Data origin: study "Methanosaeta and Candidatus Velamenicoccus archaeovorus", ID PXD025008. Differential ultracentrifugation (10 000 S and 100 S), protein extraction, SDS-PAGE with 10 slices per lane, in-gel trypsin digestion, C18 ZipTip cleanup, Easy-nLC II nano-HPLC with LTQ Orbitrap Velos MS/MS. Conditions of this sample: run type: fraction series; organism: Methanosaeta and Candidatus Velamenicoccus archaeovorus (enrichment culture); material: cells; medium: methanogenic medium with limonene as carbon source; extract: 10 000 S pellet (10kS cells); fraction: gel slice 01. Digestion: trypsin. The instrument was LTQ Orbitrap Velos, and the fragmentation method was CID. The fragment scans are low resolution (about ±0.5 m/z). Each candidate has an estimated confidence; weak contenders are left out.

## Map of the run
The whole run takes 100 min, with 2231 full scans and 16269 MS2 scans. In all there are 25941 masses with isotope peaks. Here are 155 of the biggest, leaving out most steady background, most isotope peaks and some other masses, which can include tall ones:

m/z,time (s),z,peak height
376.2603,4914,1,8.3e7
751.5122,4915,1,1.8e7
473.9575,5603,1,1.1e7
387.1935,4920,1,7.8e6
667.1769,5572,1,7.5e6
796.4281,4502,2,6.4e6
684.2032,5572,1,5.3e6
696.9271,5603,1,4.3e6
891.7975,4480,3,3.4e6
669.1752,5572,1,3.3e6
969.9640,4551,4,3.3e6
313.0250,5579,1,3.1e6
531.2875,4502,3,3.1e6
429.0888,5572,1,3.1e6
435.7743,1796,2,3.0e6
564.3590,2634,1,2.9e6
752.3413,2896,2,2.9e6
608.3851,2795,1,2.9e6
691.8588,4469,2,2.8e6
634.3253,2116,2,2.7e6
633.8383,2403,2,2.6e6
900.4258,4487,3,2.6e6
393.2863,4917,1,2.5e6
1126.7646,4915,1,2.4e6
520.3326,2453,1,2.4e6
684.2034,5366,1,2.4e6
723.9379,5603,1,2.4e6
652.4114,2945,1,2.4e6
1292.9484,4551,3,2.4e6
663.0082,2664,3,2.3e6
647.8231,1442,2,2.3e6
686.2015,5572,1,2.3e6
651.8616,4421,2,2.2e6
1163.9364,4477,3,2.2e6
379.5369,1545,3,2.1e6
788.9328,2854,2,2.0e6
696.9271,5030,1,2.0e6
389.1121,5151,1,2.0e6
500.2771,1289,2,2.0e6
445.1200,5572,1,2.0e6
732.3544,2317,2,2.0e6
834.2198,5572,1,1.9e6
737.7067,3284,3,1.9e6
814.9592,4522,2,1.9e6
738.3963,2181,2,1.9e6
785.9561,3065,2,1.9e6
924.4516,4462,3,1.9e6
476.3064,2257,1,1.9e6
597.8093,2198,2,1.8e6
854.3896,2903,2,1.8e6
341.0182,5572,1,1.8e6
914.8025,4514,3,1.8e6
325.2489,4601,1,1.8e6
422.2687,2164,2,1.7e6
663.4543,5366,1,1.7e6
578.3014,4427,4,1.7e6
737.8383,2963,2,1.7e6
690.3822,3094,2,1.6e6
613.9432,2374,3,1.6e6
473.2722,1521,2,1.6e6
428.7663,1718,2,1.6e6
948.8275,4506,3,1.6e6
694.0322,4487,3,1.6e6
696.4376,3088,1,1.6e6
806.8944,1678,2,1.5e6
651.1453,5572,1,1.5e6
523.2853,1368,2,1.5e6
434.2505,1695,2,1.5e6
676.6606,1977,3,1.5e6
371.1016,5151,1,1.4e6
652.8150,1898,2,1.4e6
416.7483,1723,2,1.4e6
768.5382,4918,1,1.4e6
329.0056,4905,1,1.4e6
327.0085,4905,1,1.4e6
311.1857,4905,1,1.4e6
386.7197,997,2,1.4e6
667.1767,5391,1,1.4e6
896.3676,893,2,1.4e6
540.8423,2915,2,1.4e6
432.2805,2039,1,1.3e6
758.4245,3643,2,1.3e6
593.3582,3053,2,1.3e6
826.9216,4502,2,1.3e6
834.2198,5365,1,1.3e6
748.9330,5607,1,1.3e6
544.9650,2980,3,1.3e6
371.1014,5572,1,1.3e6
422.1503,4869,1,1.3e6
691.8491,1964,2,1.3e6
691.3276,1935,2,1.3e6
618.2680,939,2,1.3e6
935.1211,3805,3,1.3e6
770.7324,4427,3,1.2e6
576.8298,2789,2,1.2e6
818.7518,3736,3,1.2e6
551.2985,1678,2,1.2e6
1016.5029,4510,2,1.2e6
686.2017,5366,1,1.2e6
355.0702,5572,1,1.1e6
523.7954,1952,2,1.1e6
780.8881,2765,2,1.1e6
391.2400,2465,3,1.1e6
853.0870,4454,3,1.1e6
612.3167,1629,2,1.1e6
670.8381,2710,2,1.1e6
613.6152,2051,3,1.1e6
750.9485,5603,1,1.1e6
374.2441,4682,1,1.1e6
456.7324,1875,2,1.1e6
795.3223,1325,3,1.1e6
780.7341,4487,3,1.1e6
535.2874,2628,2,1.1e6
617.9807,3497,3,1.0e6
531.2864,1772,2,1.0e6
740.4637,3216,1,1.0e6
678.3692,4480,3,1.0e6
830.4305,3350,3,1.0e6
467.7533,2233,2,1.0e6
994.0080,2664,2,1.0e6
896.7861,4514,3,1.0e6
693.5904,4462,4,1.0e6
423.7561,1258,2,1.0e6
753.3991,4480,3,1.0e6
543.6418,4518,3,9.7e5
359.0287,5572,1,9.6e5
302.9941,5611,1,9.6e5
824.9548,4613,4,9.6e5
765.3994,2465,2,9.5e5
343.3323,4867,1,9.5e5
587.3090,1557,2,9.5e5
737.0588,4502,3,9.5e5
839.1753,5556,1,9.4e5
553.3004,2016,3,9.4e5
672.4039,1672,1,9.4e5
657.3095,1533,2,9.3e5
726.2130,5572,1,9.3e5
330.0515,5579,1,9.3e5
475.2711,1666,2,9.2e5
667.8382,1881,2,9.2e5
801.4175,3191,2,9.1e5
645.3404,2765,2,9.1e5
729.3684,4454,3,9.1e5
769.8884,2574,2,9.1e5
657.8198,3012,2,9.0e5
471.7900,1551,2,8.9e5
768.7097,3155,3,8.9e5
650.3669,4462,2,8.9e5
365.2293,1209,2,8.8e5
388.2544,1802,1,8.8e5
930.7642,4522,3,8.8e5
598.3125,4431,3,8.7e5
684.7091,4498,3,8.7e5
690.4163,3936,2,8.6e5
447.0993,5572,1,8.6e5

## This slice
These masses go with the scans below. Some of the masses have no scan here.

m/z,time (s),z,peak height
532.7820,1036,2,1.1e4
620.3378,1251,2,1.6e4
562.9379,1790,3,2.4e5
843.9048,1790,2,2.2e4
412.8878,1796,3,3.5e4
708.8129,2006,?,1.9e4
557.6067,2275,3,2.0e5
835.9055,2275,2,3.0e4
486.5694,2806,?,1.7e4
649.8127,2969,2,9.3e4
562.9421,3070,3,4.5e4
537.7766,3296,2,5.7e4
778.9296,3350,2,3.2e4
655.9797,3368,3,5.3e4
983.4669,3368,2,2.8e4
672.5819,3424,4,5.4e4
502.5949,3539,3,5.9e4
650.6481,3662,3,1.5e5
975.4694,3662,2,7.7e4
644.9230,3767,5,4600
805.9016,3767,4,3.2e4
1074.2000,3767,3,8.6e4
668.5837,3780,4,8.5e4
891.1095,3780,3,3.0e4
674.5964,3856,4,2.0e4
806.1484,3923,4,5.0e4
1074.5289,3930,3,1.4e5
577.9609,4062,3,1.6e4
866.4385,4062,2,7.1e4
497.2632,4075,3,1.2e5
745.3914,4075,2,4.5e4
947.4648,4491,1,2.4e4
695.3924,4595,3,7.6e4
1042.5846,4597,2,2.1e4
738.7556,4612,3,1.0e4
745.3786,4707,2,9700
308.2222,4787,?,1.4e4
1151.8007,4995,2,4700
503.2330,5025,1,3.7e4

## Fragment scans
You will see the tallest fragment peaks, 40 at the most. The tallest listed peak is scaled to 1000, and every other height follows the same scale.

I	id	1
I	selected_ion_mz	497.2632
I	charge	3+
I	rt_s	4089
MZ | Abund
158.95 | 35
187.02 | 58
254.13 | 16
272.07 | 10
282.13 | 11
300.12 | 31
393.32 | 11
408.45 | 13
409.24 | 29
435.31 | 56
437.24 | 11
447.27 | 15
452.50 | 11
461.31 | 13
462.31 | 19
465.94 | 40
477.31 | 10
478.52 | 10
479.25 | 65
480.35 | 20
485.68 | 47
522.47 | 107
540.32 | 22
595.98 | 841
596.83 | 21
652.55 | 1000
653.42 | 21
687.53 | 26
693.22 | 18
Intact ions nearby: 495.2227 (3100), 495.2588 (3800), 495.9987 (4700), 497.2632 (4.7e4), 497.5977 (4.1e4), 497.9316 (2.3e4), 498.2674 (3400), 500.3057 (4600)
Best hit: DAIFIDKFMVYK
How sure: high, 99%
Interpreted peaks:
ion	m/z
y3	409.24
y4	540.32
y7++	465.94
y8++	522.47
y9++	595.98
y10++	652.55
y10+++	435.31
b2	187.02
b3	300.12

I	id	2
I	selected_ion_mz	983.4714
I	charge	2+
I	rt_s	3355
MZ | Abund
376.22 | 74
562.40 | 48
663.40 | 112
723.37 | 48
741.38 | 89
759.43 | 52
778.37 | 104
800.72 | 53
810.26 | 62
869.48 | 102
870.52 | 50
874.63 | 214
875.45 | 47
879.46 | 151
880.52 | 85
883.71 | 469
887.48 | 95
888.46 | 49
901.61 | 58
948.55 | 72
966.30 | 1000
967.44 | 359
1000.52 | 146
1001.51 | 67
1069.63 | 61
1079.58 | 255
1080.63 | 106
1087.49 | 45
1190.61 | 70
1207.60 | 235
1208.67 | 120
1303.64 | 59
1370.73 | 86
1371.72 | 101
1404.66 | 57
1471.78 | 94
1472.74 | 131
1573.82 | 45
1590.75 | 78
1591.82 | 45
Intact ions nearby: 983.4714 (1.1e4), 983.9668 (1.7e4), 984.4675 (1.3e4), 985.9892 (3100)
Best hit: TVFM(+15.99)TYQISTDTWTQK
How sure: fairly high, 90%
Interpreted peaks:
ion	m/z
y3	376.22
y4	562.40
y5	663.40
y6	778.37
y7	879.46
y8	966.30
y9	1079.58
y10	1207.60
y11	1370.73
y12	1471.78
y14++	883.71
b6	759.43
b7	887.48
b8	1000.52
b9	1087.49
b11	1303.64
b12	1404.66
b13	1590.75
y8-H2O	948.55
y10-NH3	1190.61
y14-H2O++	874.63
b6-H2O	741.38
b7-H2O	869.48
b9-H2O	1069.63
b13-NH3	1573.82
y7 isotope	880.52
b7 isotope	888.46
y8 isotope	967.44
b8 isotope	1001.51
y9 isotope	1080.63
y10 isotope	1208.67
b13 isotope	1591.82

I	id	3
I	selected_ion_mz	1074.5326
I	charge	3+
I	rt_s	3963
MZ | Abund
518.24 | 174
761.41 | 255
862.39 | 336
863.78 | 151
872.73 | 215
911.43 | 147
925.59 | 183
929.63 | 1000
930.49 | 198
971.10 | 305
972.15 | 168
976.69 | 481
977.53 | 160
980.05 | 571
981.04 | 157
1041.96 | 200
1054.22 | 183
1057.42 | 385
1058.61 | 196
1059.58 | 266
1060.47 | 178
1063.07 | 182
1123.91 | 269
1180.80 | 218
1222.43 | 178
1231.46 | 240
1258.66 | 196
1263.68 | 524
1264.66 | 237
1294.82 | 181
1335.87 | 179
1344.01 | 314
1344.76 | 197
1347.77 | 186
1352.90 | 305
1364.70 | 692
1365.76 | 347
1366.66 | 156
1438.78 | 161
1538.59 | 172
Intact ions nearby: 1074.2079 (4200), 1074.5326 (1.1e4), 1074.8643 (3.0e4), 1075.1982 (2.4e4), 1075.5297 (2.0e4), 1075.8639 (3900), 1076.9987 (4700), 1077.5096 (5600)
Best hit: VTRPN(+0.98)GGDLFTVGDAENITWTNTGSVGNSLK
How sure: medium, 75%
Interpreted peaks:
ion	m/z
y5	518.24
y8	761.41
y9	862.39
y10	976.69
y12	1263.68
y13	1364.70
b9	911.43
b12	1258.66
b17++	872.73
b18++	929.63
b19++	980.05
b21++	1123.91
b22++	1180.80
b23++	1231.46
b26++	1352.90
b30++	1538.59
y11-H2O	1059.58
b19-H2O++	971.10
y10 isotope	977.53
y11-H2O isotope	1060.47
y12 isotope	1264.66
y13 isotope	1365.76

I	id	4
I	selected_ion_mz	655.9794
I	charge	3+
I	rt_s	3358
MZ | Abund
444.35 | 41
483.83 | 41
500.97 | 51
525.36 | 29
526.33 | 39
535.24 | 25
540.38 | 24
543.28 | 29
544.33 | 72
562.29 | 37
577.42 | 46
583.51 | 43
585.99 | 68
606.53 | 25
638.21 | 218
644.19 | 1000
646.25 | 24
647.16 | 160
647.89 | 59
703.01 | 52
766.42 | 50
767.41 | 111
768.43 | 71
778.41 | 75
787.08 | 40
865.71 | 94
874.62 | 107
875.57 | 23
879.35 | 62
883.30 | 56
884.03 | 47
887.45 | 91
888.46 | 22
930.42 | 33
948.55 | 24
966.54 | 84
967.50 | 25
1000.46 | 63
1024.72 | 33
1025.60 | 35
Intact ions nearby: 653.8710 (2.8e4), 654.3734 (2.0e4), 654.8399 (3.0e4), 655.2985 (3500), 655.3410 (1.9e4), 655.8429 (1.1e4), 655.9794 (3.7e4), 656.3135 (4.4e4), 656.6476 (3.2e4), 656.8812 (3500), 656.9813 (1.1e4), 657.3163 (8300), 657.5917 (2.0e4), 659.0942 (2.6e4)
The same neutral mass as scan 2, in a different charge state and at about the same time. Recurring here: scan 2's b7, b8, y4, y6 and y8.
Best hit: TVFM(+15.99)TYQISTDTWTQK
How sure: fairly high, 90%
Interpreted peaks:
ion	m/z
y4	562.29
y6	778.41
y8	966.54
y8++	483.83
y9++	540.38
b7	887.45
b8	1000.46
y14-H2O++	874.62
b7 isotope	888.46
y8 isotope	967.50

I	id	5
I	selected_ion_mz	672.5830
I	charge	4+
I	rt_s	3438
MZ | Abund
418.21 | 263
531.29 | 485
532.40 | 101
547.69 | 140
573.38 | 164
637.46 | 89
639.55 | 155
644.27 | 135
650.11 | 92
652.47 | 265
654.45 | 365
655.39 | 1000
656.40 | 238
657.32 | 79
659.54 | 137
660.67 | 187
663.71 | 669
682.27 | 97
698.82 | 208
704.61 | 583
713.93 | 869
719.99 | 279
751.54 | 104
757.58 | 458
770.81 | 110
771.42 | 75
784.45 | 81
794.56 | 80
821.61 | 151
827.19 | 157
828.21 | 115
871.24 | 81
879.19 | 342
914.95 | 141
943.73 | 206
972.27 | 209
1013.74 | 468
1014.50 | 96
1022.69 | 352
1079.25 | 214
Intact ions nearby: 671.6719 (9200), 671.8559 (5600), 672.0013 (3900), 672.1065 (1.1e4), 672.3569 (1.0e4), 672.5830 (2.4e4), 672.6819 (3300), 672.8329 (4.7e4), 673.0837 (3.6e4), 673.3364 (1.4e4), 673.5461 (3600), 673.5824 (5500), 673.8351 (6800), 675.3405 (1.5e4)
Best hit: DRDYINM(+15.99)IVHPAVTDEGTLIENR
How sure: high, 99%
Interpreted peaks:
ion	m/z
y3	418.21
y4	531.29
y5	644.27
y12++	659.54
b10++	637.46
b13++	770.81
b14++	821.61
b15++	879.19
b16++	943.73
b17++	972.27
b18++	1022.69
b18+++	682.27
b19++	1079.25
b19+++	719.99
b20+++	757.58
y7-H2O	784.45
y4 isotope	532.40

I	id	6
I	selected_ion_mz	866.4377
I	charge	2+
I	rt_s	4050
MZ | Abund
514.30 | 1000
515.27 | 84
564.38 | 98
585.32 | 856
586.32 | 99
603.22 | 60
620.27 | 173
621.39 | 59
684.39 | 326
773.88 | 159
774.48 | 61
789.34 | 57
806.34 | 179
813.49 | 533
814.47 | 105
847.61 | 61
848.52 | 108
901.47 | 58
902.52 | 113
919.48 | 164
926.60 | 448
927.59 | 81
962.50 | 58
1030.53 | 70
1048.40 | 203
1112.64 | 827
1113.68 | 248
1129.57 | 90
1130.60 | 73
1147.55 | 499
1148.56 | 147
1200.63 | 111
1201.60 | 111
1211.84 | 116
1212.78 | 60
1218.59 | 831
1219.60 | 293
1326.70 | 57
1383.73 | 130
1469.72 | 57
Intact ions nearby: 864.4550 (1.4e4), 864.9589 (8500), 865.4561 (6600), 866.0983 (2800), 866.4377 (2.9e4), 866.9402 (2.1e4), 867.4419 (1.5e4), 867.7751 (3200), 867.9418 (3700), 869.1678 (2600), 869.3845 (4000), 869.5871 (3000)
Best hit: GQYGDVWLEVAPLER
How sure: high, 99%
Interpreted peaks:
ion	m/z
y4	514.30
y5	585.32
y6	684.39
y7	813.49
y8	926.60
y9	1112.64
y10	1211.84
y11	1326.70
y12	1383.73
y13++	773.88
b6	620.27
b7	806.34
b8	919.48
b9	1048.40
b10	1147.55
b11	1218.59
b6-NH3	603.22
b7-NH3	789.34
b8-H2O	901.47
b9-H2O	1030.53
b10-H2O	1129.57
b11-H2O	1200.63
b11-NH3	1201.60
y4 isotope	515.27
y5 isotope	586.32
b6 isotope	621.39
y7 isotope	814.47
y8 isotope	927.59
y9 isotope	1113.68
b10 isotope	1148.56
y10 isotope	1212.78
b11 isotope	1219.60

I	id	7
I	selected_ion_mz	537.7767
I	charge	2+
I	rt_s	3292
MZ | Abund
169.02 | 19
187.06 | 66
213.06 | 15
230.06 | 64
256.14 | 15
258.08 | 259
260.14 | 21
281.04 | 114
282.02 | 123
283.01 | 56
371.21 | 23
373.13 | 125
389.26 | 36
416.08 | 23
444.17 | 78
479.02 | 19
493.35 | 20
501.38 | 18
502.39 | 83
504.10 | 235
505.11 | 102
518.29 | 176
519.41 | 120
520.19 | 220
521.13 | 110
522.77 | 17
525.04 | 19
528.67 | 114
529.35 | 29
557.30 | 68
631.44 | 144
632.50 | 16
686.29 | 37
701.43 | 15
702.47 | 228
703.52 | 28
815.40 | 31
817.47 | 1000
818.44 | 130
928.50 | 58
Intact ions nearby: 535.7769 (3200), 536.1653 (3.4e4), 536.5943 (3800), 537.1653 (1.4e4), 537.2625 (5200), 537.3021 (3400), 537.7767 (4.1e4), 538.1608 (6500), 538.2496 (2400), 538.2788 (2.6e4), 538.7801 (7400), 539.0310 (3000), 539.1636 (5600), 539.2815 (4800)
Best hit: AWDALEELK
How sure: high, 99%
Interpreted peaks:
ion	m/z
y2	260.14
y3	389.26
y4	518.29
y5	631.44
y6	702.47
y7	817.47
y8++	502.39
b2	258.08
b3	373.13
b4	444.17
b5	557.30
b6	686.29
b7	815.40
b8	928.50
y3-H2O	371.21
y8-H2O++	493.35
a2	230.06
prec-H2O++	528.67
y5 isotope	632.50
y6 isotope	703.52
y7 isotope	818.44

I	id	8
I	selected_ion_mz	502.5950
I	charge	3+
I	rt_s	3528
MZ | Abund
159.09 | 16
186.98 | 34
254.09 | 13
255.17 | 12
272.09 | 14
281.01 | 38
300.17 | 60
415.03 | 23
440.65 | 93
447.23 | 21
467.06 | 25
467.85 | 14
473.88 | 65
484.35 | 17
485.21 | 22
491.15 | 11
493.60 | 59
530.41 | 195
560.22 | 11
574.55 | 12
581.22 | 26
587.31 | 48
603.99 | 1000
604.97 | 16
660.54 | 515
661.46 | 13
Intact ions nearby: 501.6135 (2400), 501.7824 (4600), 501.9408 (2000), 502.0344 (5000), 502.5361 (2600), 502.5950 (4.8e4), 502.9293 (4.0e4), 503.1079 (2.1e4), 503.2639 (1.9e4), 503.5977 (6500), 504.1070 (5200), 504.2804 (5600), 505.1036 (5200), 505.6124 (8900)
Against scan 1, this peptide measures about 16.00 Da heavier. The peaks in common include that scan's b2 and b3. Moved by the same mass, divided by the ion's charge: that scan's y7++ to 473.88, y8++ to 530.41, y9++ to 603.99, y10++ to 660.54, y10+++ to 440.65.
Best hit: DAIFIDKFM(+15.99)VYK
How sure: fairly high, 90%
Interpreted peaks:
ion	m/z
y7++	473.88
y8++	530.41
y9++	603.99
y10++	660.54
y10+++	440.65
b2	186.98
b3	300.17
b4	447.23

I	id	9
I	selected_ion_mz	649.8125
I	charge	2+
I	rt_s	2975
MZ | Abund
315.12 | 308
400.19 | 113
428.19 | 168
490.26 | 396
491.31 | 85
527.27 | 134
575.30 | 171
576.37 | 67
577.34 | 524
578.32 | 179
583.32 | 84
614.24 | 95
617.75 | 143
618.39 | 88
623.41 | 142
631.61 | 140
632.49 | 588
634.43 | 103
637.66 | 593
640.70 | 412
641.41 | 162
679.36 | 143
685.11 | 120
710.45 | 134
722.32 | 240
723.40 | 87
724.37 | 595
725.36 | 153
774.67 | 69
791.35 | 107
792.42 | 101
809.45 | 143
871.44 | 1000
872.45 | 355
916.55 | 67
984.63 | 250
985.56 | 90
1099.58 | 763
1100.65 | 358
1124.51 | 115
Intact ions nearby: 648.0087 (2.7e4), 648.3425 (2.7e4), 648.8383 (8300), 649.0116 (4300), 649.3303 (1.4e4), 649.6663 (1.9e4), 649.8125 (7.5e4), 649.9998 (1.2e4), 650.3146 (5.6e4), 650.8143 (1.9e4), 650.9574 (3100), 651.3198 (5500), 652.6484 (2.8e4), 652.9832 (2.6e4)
Best hit: AQDLFM(+15.99)SPAFR
How sure: high, 99%
Interpreted peaks:
ion	m/z
y4	490.26
y5	577.34
y6	724.37
y7	871.44
y8	984.63
y9	1099.58
y10++	614.24
b3	315.12
b4	428.19
b5	575.30
b6	722.32
b7	809.45
b10	1124.51
b7-H2O	791.35
a4	400.19
prec-H2O++	640.70
y4 isotope	491.31
b5 isotope	576.37
y5 isotope	578.32
b6 isotope	723.40
y6 isotope	725.36
y7 isotope	872.45
y8 isotope	985.56
y9 isotope	1100.65

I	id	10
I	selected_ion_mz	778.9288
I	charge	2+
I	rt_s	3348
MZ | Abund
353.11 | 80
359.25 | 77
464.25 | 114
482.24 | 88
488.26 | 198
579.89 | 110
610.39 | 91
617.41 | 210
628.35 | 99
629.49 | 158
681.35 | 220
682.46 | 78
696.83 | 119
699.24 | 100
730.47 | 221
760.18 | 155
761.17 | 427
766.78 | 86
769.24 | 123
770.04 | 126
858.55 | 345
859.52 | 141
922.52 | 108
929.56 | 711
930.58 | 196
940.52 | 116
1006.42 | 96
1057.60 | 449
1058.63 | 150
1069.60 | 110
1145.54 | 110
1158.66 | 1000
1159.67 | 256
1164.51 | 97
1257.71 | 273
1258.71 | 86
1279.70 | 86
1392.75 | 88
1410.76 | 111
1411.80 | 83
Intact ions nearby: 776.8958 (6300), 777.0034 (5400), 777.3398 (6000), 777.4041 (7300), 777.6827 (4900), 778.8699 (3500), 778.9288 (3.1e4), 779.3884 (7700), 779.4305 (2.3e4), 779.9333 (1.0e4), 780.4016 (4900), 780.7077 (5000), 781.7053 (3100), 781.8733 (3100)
Best hit: EGIVTQAQLEEVIK
How sure: high, 99%
Interpreted peaks:
ion	m/z
y3	359.25
y4	488.26
y5	617.41
y6	730.47
y7	858.55
y8	929.56
y9	1057.60
y10	1158.66
y10++	579.89
y11	1257.71
y11++	629.49
b6	628.35
b7	699.24
b9	940.52
b10	1069.60
b13	1410.76
b5-H2O	482.24
b6-H2O	610.39
b7-H2O	681.35
b9-H2O	922.52
b12-H2O	1279.70
b13-H2O	1392.75
prec-H2O++	770.04
y7 isotope	859.52
y8 isotope	930.58
y9 isotope	1058.63
y10 isotope	1159.67
y11 isotope	1258.71
b13 isotope	1411.80

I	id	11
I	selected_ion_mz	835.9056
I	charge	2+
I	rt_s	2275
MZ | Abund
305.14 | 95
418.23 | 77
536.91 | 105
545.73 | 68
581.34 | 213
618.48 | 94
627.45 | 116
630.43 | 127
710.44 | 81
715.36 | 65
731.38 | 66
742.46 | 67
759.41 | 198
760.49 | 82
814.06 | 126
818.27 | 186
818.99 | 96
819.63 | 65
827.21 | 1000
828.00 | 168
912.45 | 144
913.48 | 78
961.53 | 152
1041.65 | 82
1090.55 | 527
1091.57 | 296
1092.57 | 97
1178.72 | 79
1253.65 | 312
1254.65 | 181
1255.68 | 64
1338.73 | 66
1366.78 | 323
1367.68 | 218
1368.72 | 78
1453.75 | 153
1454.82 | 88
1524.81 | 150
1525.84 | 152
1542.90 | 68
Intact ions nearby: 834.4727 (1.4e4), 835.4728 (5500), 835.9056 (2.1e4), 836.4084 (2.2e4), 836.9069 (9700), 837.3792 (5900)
Best hit: VATSRDEAMEYLSAK
How sure: high, 99%
Interpreted peaks:
ion	m/z
y3	305.14
y4	418.23
y5	581.34
y6	710.44
y8	912.45
y9	1041.65
b6	630.43
b7	759.41
b9	961.53
b10	1090.55
b10++	545.73
b11	1253.65
b11++	627.45
b12	1366.78
b13	1453.75
b14	1524.81
b7-NH3	742.46
b11-H2O++	618.48
a7	731.38
a12	1338.73
prec-H2O++	827.21
b7 isotope	760.49
y8 isotope	913.48
b10 isotope	1091.57
b11 isotope	1254.65
b12 isotope	1367.68
b13 isotope	1454.82
b14 isotope	1525.84

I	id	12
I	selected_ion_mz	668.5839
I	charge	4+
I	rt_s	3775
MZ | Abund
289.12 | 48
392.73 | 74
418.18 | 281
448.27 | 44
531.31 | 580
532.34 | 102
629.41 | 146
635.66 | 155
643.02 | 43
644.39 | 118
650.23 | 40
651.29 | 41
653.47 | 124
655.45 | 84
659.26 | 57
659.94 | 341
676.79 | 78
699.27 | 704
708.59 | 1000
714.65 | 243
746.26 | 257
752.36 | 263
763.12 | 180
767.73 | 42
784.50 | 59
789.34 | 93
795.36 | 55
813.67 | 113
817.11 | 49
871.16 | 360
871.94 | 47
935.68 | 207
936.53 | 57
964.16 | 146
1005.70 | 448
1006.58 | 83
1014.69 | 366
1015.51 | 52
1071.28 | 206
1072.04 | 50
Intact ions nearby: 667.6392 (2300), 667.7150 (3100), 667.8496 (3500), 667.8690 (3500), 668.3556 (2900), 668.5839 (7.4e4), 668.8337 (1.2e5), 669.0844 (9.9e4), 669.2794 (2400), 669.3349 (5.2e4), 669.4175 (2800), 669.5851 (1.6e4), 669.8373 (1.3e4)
Against scan 5, this peptide measures about 16.00 Da lighter. Recurring here: that scan's y3, y4, y5 and y12++. Moved by the same mass, divided by the ion's charge: that scan's b10++ to 629.41, b13++ to 763.12, b14++ to 813.67, b15++ to 871.16, b16++ to 935.68.
Best hit: DRDYINMIVHPAVTDEGTLIENR
How sure: high, 99%
Interpreted peaks:
ion	m/z
y2	289.12
y3	418.18
y4	531.31
y5	644.39
y12++	659.26
b10++	629.41
b13++	763.12
b14++	813.67
b15++	871.16
b16++	935.68
b17++	964.16
b18++	1014.69
b18+++	676.79
b19++	1071.28
b19+++	714.65
b20+++	752.36
y7-H2O	784.50
y15-H2O++	817.11
y4 isotope	532.34

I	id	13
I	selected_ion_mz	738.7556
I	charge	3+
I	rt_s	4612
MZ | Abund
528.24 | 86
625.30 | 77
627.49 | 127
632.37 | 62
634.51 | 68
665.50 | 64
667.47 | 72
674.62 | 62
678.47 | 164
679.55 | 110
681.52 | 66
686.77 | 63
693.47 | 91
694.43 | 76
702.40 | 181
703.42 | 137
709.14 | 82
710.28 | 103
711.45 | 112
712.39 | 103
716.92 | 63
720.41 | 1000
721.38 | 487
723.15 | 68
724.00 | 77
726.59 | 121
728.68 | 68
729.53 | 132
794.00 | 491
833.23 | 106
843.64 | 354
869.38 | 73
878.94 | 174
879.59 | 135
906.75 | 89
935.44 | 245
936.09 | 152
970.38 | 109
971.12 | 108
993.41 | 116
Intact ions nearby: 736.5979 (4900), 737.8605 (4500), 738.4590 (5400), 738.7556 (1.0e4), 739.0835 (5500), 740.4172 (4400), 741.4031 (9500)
Best hit: DDILAVPLISDDIIGYIIVR isolated at M+1
How sure: fairly high, 90%
Interpreted peaks:
ion	m/z
y6	720.41
y11++	632.37
y14++	794.00
y15++	843.64
y16++	878.94
y17++	935.44
b5	528.24
b6	627.49
b12++	634.51
b18++	970.38
y6-H2O	702.40
b12-H2O++	625.30
y6 isotope	721.38

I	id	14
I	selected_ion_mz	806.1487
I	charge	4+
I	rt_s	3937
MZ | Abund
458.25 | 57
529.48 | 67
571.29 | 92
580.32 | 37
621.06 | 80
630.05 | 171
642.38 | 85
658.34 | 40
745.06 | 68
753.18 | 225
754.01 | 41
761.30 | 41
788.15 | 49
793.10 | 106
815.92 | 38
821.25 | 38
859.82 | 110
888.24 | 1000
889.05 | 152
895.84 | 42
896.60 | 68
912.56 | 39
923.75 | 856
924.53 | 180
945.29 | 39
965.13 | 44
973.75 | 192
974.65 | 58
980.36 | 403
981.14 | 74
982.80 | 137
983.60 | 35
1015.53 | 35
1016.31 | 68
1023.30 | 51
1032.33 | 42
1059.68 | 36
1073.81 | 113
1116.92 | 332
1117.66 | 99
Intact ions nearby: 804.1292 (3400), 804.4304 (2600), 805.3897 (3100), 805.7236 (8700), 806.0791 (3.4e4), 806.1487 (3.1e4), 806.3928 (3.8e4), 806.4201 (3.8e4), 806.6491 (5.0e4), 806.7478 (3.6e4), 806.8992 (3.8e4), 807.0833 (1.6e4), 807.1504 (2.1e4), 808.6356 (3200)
Best hit: VTRPN(+0.98)GGDLFTVGDAENITWTNTGSVGNSLK
How sure: medium, 70%
Interpreted peaks:
ion	m/z
y8	761.30
y17++	896.60
y19++	982.80
y20++	1032.33
b11++	580.32
b12++	630.05
b13++	658.34
b16++	815.92
b19++	980.36
y19-H2O++	973.75

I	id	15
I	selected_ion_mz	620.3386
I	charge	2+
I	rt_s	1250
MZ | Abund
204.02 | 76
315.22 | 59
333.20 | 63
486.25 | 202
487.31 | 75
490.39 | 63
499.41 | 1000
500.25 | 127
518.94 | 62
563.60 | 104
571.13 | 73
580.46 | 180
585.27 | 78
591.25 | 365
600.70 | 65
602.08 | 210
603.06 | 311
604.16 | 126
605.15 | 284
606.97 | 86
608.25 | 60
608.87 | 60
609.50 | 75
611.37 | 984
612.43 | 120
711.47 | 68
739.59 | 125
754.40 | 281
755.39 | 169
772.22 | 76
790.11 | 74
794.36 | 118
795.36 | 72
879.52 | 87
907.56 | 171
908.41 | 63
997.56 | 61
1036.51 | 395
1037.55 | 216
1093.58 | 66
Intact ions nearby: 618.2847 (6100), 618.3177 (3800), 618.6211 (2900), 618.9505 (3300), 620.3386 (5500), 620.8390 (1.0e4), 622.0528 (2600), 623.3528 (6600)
Best hit: LESRPPNIEGK
How sure: high, 99%
Interpreted peaks:
ion	m/z
y2	204.02
y3	333.20
y7	754.40
y9	997.56
y9++	499.41
b4	486.25
b7	794.36
b8	907.56
b9	1036.51
b9++	518.94
b10	1093.58
y3-H2O	315.22
y9-H2O++	490.39
a8	879.52
prec-H2O++	611.37
b4 isotope	487.31
y7 isotope	755.39
b7 isotope	795.36
b8 isotope	908.41
b9 isotope	1037.55

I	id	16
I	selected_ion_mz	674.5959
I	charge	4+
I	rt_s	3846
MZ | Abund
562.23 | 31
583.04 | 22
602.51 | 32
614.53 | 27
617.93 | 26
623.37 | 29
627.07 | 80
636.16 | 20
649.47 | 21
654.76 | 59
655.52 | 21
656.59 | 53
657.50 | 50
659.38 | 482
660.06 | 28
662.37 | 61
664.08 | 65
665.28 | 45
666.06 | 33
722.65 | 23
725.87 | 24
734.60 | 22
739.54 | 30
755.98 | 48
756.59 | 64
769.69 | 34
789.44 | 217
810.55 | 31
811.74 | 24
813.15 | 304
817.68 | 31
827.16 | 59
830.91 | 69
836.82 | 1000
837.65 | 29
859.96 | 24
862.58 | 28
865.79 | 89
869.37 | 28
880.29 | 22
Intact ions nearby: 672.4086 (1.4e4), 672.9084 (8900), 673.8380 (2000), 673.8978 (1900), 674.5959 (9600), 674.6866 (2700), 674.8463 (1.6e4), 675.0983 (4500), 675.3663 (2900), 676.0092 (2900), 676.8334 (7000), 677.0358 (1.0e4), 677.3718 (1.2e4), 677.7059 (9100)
Best hit: TSAAVRPDSSADSVVEEALAHGLAVSR
How sure: high, 99%
Interpreted peaks:
ion	m/z
y6	602.51
y7	739.54
y8	810.55
y23+++	789.44
y24+++	813.15
y25+++	836.82
y26+++	865.79

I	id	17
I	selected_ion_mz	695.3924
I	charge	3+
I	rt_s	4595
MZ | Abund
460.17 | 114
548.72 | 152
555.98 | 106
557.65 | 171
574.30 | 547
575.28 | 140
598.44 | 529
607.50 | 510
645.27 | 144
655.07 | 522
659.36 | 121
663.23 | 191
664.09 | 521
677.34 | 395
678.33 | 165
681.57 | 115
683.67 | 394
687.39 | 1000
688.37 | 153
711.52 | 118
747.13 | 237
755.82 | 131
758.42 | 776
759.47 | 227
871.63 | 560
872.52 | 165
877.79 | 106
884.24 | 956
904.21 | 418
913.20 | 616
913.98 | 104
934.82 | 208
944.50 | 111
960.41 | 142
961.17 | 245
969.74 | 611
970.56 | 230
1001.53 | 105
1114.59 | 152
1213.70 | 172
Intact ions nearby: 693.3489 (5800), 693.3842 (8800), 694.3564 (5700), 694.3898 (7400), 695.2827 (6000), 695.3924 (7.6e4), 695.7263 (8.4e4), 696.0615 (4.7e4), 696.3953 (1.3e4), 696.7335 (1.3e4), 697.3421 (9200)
Best hit: TDTPFTPAIGIVIALNEALK
How sure: high, 99%
Interpreted peaks:
ion	m/z
y4	460.17
y5	574.30
y6	687.39
y7	758.42
y8	871.63
y9	970.56
y14++	711.52
y17++	884.24
y18++	934.82
b9	944.50
b10	1001.53
b11	1114.59
b11++	557.65
b12	1213.70
b12++	607.50
b13++	664.09
b15++	755.82
b17++	877.79
b18++	913.20
b19++	969.74
b6-H2O	645.27
b12-H2O++	598.44
b13-H2O++	655.07
b15-H2O++	747.13
b18-H2O++	904.21
b6 or y13++	663.23
y5 isotope	575.28
y6 isotope	688.37
y7 isotope	759.47
y8 isotope	872.52

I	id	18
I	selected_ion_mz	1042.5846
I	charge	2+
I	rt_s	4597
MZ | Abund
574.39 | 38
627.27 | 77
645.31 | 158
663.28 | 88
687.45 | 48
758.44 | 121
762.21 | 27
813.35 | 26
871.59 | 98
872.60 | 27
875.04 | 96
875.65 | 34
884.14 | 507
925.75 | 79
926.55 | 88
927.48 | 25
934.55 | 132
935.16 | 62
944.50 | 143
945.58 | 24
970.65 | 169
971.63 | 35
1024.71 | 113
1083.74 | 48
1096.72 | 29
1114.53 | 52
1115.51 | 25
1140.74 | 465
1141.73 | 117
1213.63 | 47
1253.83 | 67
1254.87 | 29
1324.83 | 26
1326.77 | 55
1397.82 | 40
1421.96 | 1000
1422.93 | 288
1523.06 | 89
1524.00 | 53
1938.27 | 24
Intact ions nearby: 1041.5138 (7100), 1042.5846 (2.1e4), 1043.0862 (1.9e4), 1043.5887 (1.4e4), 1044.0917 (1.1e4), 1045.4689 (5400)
Same neutral mass as scan 17, at another charge and at about the same time. Recurring here: scan 17's b12, y5, y6, y7, y8, y9, y17++ and y18++.
Best hit: TDTPFTPAIGIVIALNEALK
How sure: high, 99%
Interpreted peaks:
ion	m/z
y5	574.39
y6	687.45
y7	758.44
y8	871.59
y9	970.65
y10	1083.74
y11	1140.74
y12	1253.83
y13	1324.83
y14	1421.96
y15	1523.06
y15++	762.21
y17++	884.14
y18++	934.55
b6	663.28
b9	944.50
b11	1114.53
b12	1213.63
b13	1326.77
b14	1397.82
b19	1938.27
y17-H2O++	875.04
y18-H2O++	925.75
b6-H2O	645.31
b8-H2O	813.35
b9-H2O	926.55
b11-H2O	1096.72
y8 isotope	872.60
b9 isotope	945.58
y9 isotope	971.63
b11 isotope	1115.51
y11 isotope	1141.73
y12 isotope	1254.87
y14 isotope	1422.93
y15 isotope	1524.00

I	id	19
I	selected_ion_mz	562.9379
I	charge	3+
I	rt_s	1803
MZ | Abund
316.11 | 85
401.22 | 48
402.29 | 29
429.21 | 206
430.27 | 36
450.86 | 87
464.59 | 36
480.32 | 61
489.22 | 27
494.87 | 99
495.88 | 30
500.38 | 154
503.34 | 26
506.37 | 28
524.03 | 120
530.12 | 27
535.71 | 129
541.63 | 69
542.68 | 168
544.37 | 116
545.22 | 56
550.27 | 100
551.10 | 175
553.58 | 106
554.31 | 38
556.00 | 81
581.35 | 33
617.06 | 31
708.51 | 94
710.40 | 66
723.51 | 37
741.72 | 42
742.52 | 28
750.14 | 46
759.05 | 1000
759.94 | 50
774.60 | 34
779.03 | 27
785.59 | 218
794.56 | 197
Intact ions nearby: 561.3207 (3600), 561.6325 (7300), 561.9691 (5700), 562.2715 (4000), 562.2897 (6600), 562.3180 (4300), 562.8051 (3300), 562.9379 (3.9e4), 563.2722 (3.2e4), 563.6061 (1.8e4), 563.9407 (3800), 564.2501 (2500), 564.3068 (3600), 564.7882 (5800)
Against scan 11, the neutral mass is about 16.00 Da heavier. Shared peaks include that scan's y5 and y6. Shifted by that mass, divided by the ion's charge: that scan's b10++ to 553.58.
Best hit: VATSRDEAM(+15.99)EYLSAK
How sure: high, 99%
Interpreted peaks:
ion	m/z
y5	581.35
y6	710.40
y7++	429.21
y12++	708.51
y13++	759.05
y14++	794.56
b9++	489.22
b10++	553.58
y4-NH3	401.22
y14-H2O++	785.59

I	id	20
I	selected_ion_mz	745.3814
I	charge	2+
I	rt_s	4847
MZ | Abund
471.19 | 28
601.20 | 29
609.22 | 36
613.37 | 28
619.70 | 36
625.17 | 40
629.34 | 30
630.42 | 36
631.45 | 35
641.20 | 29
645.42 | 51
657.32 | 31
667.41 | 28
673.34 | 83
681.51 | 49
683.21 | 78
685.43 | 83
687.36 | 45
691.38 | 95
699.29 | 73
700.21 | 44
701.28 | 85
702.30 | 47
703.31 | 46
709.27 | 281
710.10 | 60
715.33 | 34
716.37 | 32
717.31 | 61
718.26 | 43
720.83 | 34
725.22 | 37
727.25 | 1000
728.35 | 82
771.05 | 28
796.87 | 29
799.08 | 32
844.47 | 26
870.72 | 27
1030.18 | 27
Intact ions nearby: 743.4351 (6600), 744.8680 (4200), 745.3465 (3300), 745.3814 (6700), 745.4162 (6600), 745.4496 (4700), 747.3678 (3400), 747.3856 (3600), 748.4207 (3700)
Best hit: no confident match

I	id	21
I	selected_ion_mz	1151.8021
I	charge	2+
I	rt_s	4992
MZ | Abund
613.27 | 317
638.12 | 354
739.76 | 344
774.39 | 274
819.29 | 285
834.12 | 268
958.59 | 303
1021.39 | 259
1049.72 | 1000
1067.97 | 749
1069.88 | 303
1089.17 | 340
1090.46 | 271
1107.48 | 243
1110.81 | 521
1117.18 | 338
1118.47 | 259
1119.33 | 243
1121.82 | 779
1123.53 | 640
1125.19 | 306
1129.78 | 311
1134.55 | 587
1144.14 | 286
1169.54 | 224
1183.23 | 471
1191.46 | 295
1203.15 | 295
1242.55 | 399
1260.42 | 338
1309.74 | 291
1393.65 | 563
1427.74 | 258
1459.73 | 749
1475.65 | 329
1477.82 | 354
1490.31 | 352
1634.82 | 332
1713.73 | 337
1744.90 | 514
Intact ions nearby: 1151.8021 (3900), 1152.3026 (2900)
Best hit: not identified

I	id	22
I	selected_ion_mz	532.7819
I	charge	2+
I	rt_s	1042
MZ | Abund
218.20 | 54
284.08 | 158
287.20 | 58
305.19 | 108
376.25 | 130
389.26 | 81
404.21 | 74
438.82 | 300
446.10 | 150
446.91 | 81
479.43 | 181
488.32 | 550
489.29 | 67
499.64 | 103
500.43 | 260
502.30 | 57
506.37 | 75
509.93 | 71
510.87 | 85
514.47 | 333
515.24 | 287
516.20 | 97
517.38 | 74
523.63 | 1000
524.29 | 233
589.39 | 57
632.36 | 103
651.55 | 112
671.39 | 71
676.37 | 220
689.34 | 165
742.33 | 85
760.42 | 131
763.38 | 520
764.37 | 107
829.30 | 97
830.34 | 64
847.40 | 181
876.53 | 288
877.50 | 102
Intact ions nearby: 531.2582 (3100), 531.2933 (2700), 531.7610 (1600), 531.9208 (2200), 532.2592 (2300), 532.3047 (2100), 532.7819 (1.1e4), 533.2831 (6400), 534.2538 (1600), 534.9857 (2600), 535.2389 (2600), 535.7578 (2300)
Best hit: none found

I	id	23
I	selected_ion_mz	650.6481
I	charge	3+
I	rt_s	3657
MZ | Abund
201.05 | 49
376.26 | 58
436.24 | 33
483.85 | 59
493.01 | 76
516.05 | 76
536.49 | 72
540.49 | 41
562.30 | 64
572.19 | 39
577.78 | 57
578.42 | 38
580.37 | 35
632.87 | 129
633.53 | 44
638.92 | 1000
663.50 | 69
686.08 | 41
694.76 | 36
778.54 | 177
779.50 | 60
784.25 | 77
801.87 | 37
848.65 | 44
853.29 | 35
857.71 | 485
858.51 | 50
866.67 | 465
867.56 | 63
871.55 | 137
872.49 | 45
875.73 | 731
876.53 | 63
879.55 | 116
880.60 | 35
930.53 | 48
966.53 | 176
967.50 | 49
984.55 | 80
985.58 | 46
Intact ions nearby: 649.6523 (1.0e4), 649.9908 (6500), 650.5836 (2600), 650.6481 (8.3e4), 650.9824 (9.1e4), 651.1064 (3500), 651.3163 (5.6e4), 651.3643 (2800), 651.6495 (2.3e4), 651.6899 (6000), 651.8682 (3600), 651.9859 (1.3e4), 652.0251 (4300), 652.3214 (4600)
Compared with scan 4, this peptide measures about 15.99 Da lighter. The peaks in common include that scan's y6, y8 and y9++. Moved by the same mass: scan 4's b7 to 871.55, b8 to 984.55.
Best hit: TVFMTYQISTDTWTQK
How sure: high, 99%
Interpreted peaks:
ion	m/z
y3	376.26
y5	663.50
y6	778.54
y7	879.55
y8	966.53
y9++	540.49
y13++	801.87
y14++	875.73
b2	201.05
b5	580.37
b7	871.55
b8	984.55
b8++	493.01
b9++	536.49
y14-H2O++	866.67
y6 isotope	779.50
b7 isotope	872.49
y7 isotope	880.60
y8 isotope	967.50
b8 isotope	985.58

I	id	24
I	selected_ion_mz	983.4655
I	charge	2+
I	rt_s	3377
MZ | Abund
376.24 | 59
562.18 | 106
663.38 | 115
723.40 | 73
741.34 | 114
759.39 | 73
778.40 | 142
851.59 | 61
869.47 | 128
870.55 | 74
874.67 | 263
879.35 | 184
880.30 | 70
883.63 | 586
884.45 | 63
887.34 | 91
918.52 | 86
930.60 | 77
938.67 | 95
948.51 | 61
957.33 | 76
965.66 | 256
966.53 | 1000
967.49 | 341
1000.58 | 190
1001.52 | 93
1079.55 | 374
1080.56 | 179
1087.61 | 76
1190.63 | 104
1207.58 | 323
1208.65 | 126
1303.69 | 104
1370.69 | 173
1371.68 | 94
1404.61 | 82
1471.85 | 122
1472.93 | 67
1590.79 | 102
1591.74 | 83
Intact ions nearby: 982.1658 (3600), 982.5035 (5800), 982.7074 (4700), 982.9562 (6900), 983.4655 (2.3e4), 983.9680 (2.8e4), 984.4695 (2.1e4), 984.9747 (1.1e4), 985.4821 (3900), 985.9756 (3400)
The same neutral mass as scan 4, in a different charge state and at about the same time. The peaks in common include scan 4's b7, b8, y4, y6 and y8.
Best hit: TVFM(+15.99)TYQISTDTWTQK
How sure: high, 99%
Interpreted peaks:
ion	m/z
y3	376.24
y4	562.18
y5	663.38
y6	778.40
y7	879.35
y8	966.53
y9	1079.55
y10	1207.58
y11	1370.69
y12	1471.85
y14++	883.63
b6	759.39
b7	887.34
b8	1000.58
b9	1087.61
b11	1303.69
b12	1404.61
b13	1590.79
y8-H2O	948.51
y10-NH3	1190.63
y14-H2O++	874.67
b6-H2O	741.34
b7-H2O	869.47
y7 isotope	880.30
y8 isotope	967.49
b8 isotope	1001.52
y9 isotope	1080.56
y10 isotope	1208.65
y11 isotope	1371.68
y12 isotope	1472.93
b13 isotope	1591.74

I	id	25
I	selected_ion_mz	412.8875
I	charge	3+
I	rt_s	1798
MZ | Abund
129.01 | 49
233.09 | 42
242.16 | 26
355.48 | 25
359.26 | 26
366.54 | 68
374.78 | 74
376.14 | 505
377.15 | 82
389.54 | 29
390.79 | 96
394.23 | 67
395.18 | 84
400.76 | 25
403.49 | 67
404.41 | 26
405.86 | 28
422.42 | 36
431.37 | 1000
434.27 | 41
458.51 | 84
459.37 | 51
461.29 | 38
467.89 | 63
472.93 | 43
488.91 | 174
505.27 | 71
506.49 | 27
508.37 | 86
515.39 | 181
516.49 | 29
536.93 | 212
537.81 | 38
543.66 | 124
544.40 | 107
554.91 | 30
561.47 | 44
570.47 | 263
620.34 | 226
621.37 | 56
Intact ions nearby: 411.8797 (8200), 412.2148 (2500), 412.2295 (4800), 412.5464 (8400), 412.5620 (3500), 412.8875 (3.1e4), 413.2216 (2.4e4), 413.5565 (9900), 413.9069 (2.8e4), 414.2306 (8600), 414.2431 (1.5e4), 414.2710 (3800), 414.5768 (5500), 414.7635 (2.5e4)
Best hit: PYDIKDASLSK
How sure: high, 99%
Interpreted peaks:
ion	m/z
y4	434.27
y5	505.27
y6	620.34
y8++	431.37
y9++	488.91
y10++	570.47
b3	376.14
b10-H2O++	536.93
a2	233.09
b3 isotope	377.15
y6 isotope	621.37

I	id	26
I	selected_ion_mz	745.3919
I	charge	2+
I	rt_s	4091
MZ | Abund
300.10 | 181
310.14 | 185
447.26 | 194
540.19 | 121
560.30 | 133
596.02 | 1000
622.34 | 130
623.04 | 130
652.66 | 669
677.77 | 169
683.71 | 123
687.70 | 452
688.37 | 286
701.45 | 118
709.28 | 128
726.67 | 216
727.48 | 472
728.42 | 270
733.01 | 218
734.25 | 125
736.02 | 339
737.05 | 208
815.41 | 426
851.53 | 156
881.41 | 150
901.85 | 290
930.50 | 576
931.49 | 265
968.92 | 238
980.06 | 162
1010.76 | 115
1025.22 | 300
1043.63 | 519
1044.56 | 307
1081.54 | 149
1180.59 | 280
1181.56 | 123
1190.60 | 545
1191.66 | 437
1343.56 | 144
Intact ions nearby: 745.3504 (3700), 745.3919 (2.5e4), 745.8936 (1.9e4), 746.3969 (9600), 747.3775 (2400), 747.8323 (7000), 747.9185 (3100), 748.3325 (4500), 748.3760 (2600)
The same neutral mass as scan 1, at another charge and at about the same time. Recurring here: that scan's b3, y4, y9++ and y10++.
Best hit: DAIFIDKFMVYK
How sure: high, 99%
Interpreted peaks:
ion	m/z
y2	310.14
y4	540.19
y6	815.41
y7	930.50
y8	1043.63
y9	1190.60
y9++	596.02
y10++	652.66
y11++	687.70
b3	300.10
b4	447.26
b5	560.30
b9	1081.54
b10	1180.59
b11	1343.56
prec-H2O++	736.02
y7 isotope	931.49
y8 isotope	1044.56
b10 isotope	1181.56
y9 isotope	1191.66

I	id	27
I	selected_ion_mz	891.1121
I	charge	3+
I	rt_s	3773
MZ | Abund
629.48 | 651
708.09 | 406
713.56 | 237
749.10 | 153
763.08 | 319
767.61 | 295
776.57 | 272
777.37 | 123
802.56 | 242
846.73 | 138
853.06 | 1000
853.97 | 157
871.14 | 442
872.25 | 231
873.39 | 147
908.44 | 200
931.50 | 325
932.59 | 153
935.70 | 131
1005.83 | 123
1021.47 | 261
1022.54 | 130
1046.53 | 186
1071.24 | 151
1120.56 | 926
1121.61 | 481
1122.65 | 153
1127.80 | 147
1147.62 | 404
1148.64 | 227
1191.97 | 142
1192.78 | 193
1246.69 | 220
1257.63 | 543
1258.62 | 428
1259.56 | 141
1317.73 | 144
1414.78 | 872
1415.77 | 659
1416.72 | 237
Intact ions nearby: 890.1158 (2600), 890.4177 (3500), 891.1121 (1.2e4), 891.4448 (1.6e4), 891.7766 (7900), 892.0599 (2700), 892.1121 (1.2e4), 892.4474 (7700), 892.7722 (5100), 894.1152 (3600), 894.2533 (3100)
Same neutral mass as scan 12, at another charge and at about the same time. Shared peaks include scan 12's b10++, b13++, b15++, b16++ and b19++.
Best hit: DRDYINMIVHPAVTDEGTLIENR
How sure: high, 99%
Interpreted peaks:
ion	m/z
y7	802.56
y8	931.50
y9	1046.53
y10	1147.62
y11	1246.69
y12	1317.73
y13	1414.78
y13++	708.09
y14++	776.57
y22+++	853.06
b7	908.44
b8	1021.47
b9	1120.56
b10	1257.63
b10++	629.48
b12++	713.56
b13++	763.08
b15++	871.14
b16++	935.70
b19++	1071.24
b20++	1127.80
y14-H2O++	767.61
y8 isotope	932.59
b8 isotope	1022.54
b9 isotope	1121.61
y10 isotope	1148.64
b10 isotope	1258.62
y13 isotope	1415.77

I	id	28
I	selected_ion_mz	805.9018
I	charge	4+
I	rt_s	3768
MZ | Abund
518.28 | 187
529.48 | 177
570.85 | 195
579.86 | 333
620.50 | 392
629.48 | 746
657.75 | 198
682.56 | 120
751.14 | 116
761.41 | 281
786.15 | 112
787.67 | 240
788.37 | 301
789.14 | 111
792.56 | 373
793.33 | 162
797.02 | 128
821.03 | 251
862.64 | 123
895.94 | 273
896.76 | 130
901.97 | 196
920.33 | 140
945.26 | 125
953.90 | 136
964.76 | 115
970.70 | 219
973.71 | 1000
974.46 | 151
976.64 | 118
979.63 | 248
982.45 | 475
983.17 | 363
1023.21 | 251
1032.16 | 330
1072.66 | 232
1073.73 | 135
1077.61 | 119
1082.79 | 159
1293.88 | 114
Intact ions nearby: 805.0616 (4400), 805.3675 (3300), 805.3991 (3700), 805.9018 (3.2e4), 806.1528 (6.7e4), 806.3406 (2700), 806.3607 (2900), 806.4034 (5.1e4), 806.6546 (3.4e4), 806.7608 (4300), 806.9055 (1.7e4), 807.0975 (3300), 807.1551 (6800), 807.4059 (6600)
Best hit: VTRPNGGDLFTVGDAENITWTNTGSVGNSLK
How sure: fairly high, 90%
Interpreted peaks:
ion	m/z
y5	518.28
y8	761.41
y9	862.64
y10	976.64
y11	1077.61
y18++	953.90
y19++	982.45
y20++	1032.16
y21++	1082.79
b7	682.56
b10++	529.48
b11++	579.86
b12++	629.48
b13++	657.75
b15++	751.14
b19++	979.63
b20++	1072.66
y20-H2O++	1023.21
b19-H2O++	970.70

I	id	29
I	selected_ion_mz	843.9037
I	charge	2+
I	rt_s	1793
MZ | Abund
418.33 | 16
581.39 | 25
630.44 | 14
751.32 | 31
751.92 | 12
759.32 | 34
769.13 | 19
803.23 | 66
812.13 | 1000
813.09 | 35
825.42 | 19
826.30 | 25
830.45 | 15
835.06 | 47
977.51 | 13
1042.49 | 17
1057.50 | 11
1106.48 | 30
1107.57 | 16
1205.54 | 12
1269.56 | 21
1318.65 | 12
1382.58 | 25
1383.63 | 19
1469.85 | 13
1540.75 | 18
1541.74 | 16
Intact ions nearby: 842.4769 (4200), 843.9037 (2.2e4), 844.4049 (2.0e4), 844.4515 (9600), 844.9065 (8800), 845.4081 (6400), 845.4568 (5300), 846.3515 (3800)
Against scan 11, the neutral mass is about 16.00 Da heavier. Recurring here: that scan's b7, y4 and y5. Moved by the same mass: scan 11's b9 to 977.51, b10 to 1106.48, b11 to 1269.56, b12 to 1382.58, b14 to 1540.75.
Best hit: VATSRDEAM(+15.99)EYLSAK
How sure: high, 99%
Interpreted peaks:
ion	m/z
y4	418.33
y5	581.39
b7	759.32
b8	830.45
b9	977.51
b10	1106.48
b11	1269.56
b12	1382.58
b14	1540.75
prec-H2O++	835.06
b10 isotope	1107.57
b12 isotope	1383.63
b14 isotope	1541.74

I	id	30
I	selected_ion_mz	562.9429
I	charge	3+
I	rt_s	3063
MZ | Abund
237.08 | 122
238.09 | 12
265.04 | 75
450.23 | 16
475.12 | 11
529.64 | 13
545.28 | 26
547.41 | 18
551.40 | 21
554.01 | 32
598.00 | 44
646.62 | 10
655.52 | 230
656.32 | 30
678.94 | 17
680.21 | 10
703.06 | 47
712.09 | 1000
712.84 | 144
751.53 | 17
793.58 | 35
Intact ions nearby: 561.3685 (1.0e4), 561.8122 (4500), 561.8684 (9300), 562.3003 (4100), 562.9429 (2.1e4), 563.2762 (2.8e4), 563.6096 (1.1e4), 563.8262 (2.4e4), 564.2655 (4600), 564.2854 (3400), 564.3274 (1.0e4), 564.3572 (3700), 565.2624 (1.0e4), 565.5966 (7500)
Best hit: TYIDTYHLEAASFR
How sure: high, 99%
Interpreted peaks:
ion	m/z
y5	551.40
y10++	598.00
y11++	655.52
y12++	712.09
b2	265.04
y12-H2O++	703.06
a2	237.08

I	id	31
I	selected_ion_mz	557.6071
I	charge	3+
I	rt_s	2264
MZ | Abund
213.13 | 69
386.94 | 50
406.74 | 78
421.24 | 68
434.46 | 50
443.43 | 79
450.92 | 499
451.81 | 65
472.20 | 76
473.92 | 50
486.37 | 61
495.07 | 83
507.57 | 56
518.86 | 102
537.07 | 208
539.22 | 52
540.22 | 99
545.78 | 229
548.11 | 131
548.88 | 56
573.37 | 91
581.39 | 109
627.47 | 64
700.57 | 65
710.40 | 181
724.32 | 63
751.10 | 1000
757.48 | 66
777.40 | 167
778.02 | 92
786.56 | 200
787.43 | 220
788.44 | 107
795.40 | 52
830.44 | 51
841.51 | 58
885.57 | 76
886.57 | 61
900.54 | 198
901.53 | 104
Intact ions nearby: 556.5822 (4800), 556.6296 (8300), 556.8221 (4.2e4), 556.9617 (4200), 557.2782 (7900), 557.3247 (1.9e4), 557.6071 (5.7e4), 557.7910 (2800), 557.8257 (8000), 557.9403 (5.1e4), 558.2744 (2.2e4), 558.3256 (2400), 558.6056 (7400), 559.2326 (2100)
The same neutral mass as scan 11, at another charge and at about the same time. Shared peaks include scan 11's b10++, b11++, y5 and y6.
Best hit: VATSRDEAMEYLSAK
How sure: high, 99%
Interpreted peaks:
ion	m/z
y5	581.39
y6	710.40
y7	841.51
y7++	421.24
y12++	700.57
y13++	751.10
y14++	786.56
b8	830.44
b10++	545.78
b11++	627.47
y14-H2O++	777.40
b8-H2O++	406.74

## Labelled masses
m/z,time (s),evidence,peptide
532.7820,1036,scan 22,not assigned
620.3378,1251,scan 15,LESRPPNIEGK
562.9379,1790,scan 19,VATSRDEAM(+15.99)EYLSAK
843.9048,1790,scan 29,VATSRDEAM(+15.99)EYLSAK
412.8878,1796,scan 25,PYDIKDASLSK
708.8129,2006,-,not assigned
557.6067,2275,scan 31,VATSRDEAMEYLSAK
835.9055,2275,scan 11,VATSRDEAMEYLSAK
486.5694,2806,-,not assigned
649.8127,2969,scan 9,AQDLFM(+15.99)SPAFR
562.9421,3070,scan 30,TYIDTYHLEAASFR
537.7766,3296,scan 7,AWDALEELK
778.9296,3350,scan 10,EGIVTQAQLEEVIK
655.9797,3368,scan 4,TVFM(+15.99)TYQISTDTWTQK
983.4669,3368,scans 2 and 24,TVFM(+15.99)TYQISTDTWTQK
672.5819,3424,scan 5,DRDYINM(+15.99)IVHPAVTDEGTLIENR
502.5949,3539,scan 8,DAIFIDKFM(+15.99)VYK
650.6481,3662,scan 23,TVFMTYQISTDTWTQK
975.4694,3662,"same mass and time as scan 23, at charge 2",TVFMTYQISTDTWTQK
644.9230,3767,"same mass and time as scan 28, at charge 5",VTRPNGGDLFTVGDAENITWTNTGSVGNSLK
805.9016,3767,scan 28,VTRPNGGDLFTVGDAENITWTNTGSVGNSLK
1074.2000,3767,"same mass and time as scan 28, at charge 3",VTRPNGGDLFTVGDAENITWTNTGSVGNSLK
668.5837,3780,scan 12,DRDYINMIVHPAVTDEGTLIENR
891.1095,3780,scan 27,DRDYINMIVHPAVTDEGTLIENR
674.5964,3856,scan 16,TSAAVRPDSSADSVVEEALAHGLAVSR
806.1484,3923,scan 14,VTRPN(+0.98)GGDLFTVGDAENITWTNTGSVGNSLK (uncertain)
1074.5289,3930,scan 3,VTRPN(+0.98)GGDLFTVGDAENITWTNTGSVGNSLK (uncertain)
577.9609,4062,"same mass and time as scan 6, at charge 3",GQYGDVWLEVAPLER
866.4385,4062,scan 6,GQYGDVWLEVAPLER
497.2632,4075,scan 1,DAIFIDKFMVYK
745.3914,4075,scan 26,DAIFIDKFMVYK
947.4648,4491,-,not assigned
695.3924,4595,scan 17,TDTPFTPAIGIVIALNEALK
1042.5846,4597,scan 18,TDTPFTPAIGIVIALNEALK
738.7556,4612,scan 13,DDILAVPLISDDIIGYIIVR isolated at M+1
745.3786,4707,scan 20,not assigned
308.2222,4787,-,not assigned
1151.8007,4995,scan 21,not assigned
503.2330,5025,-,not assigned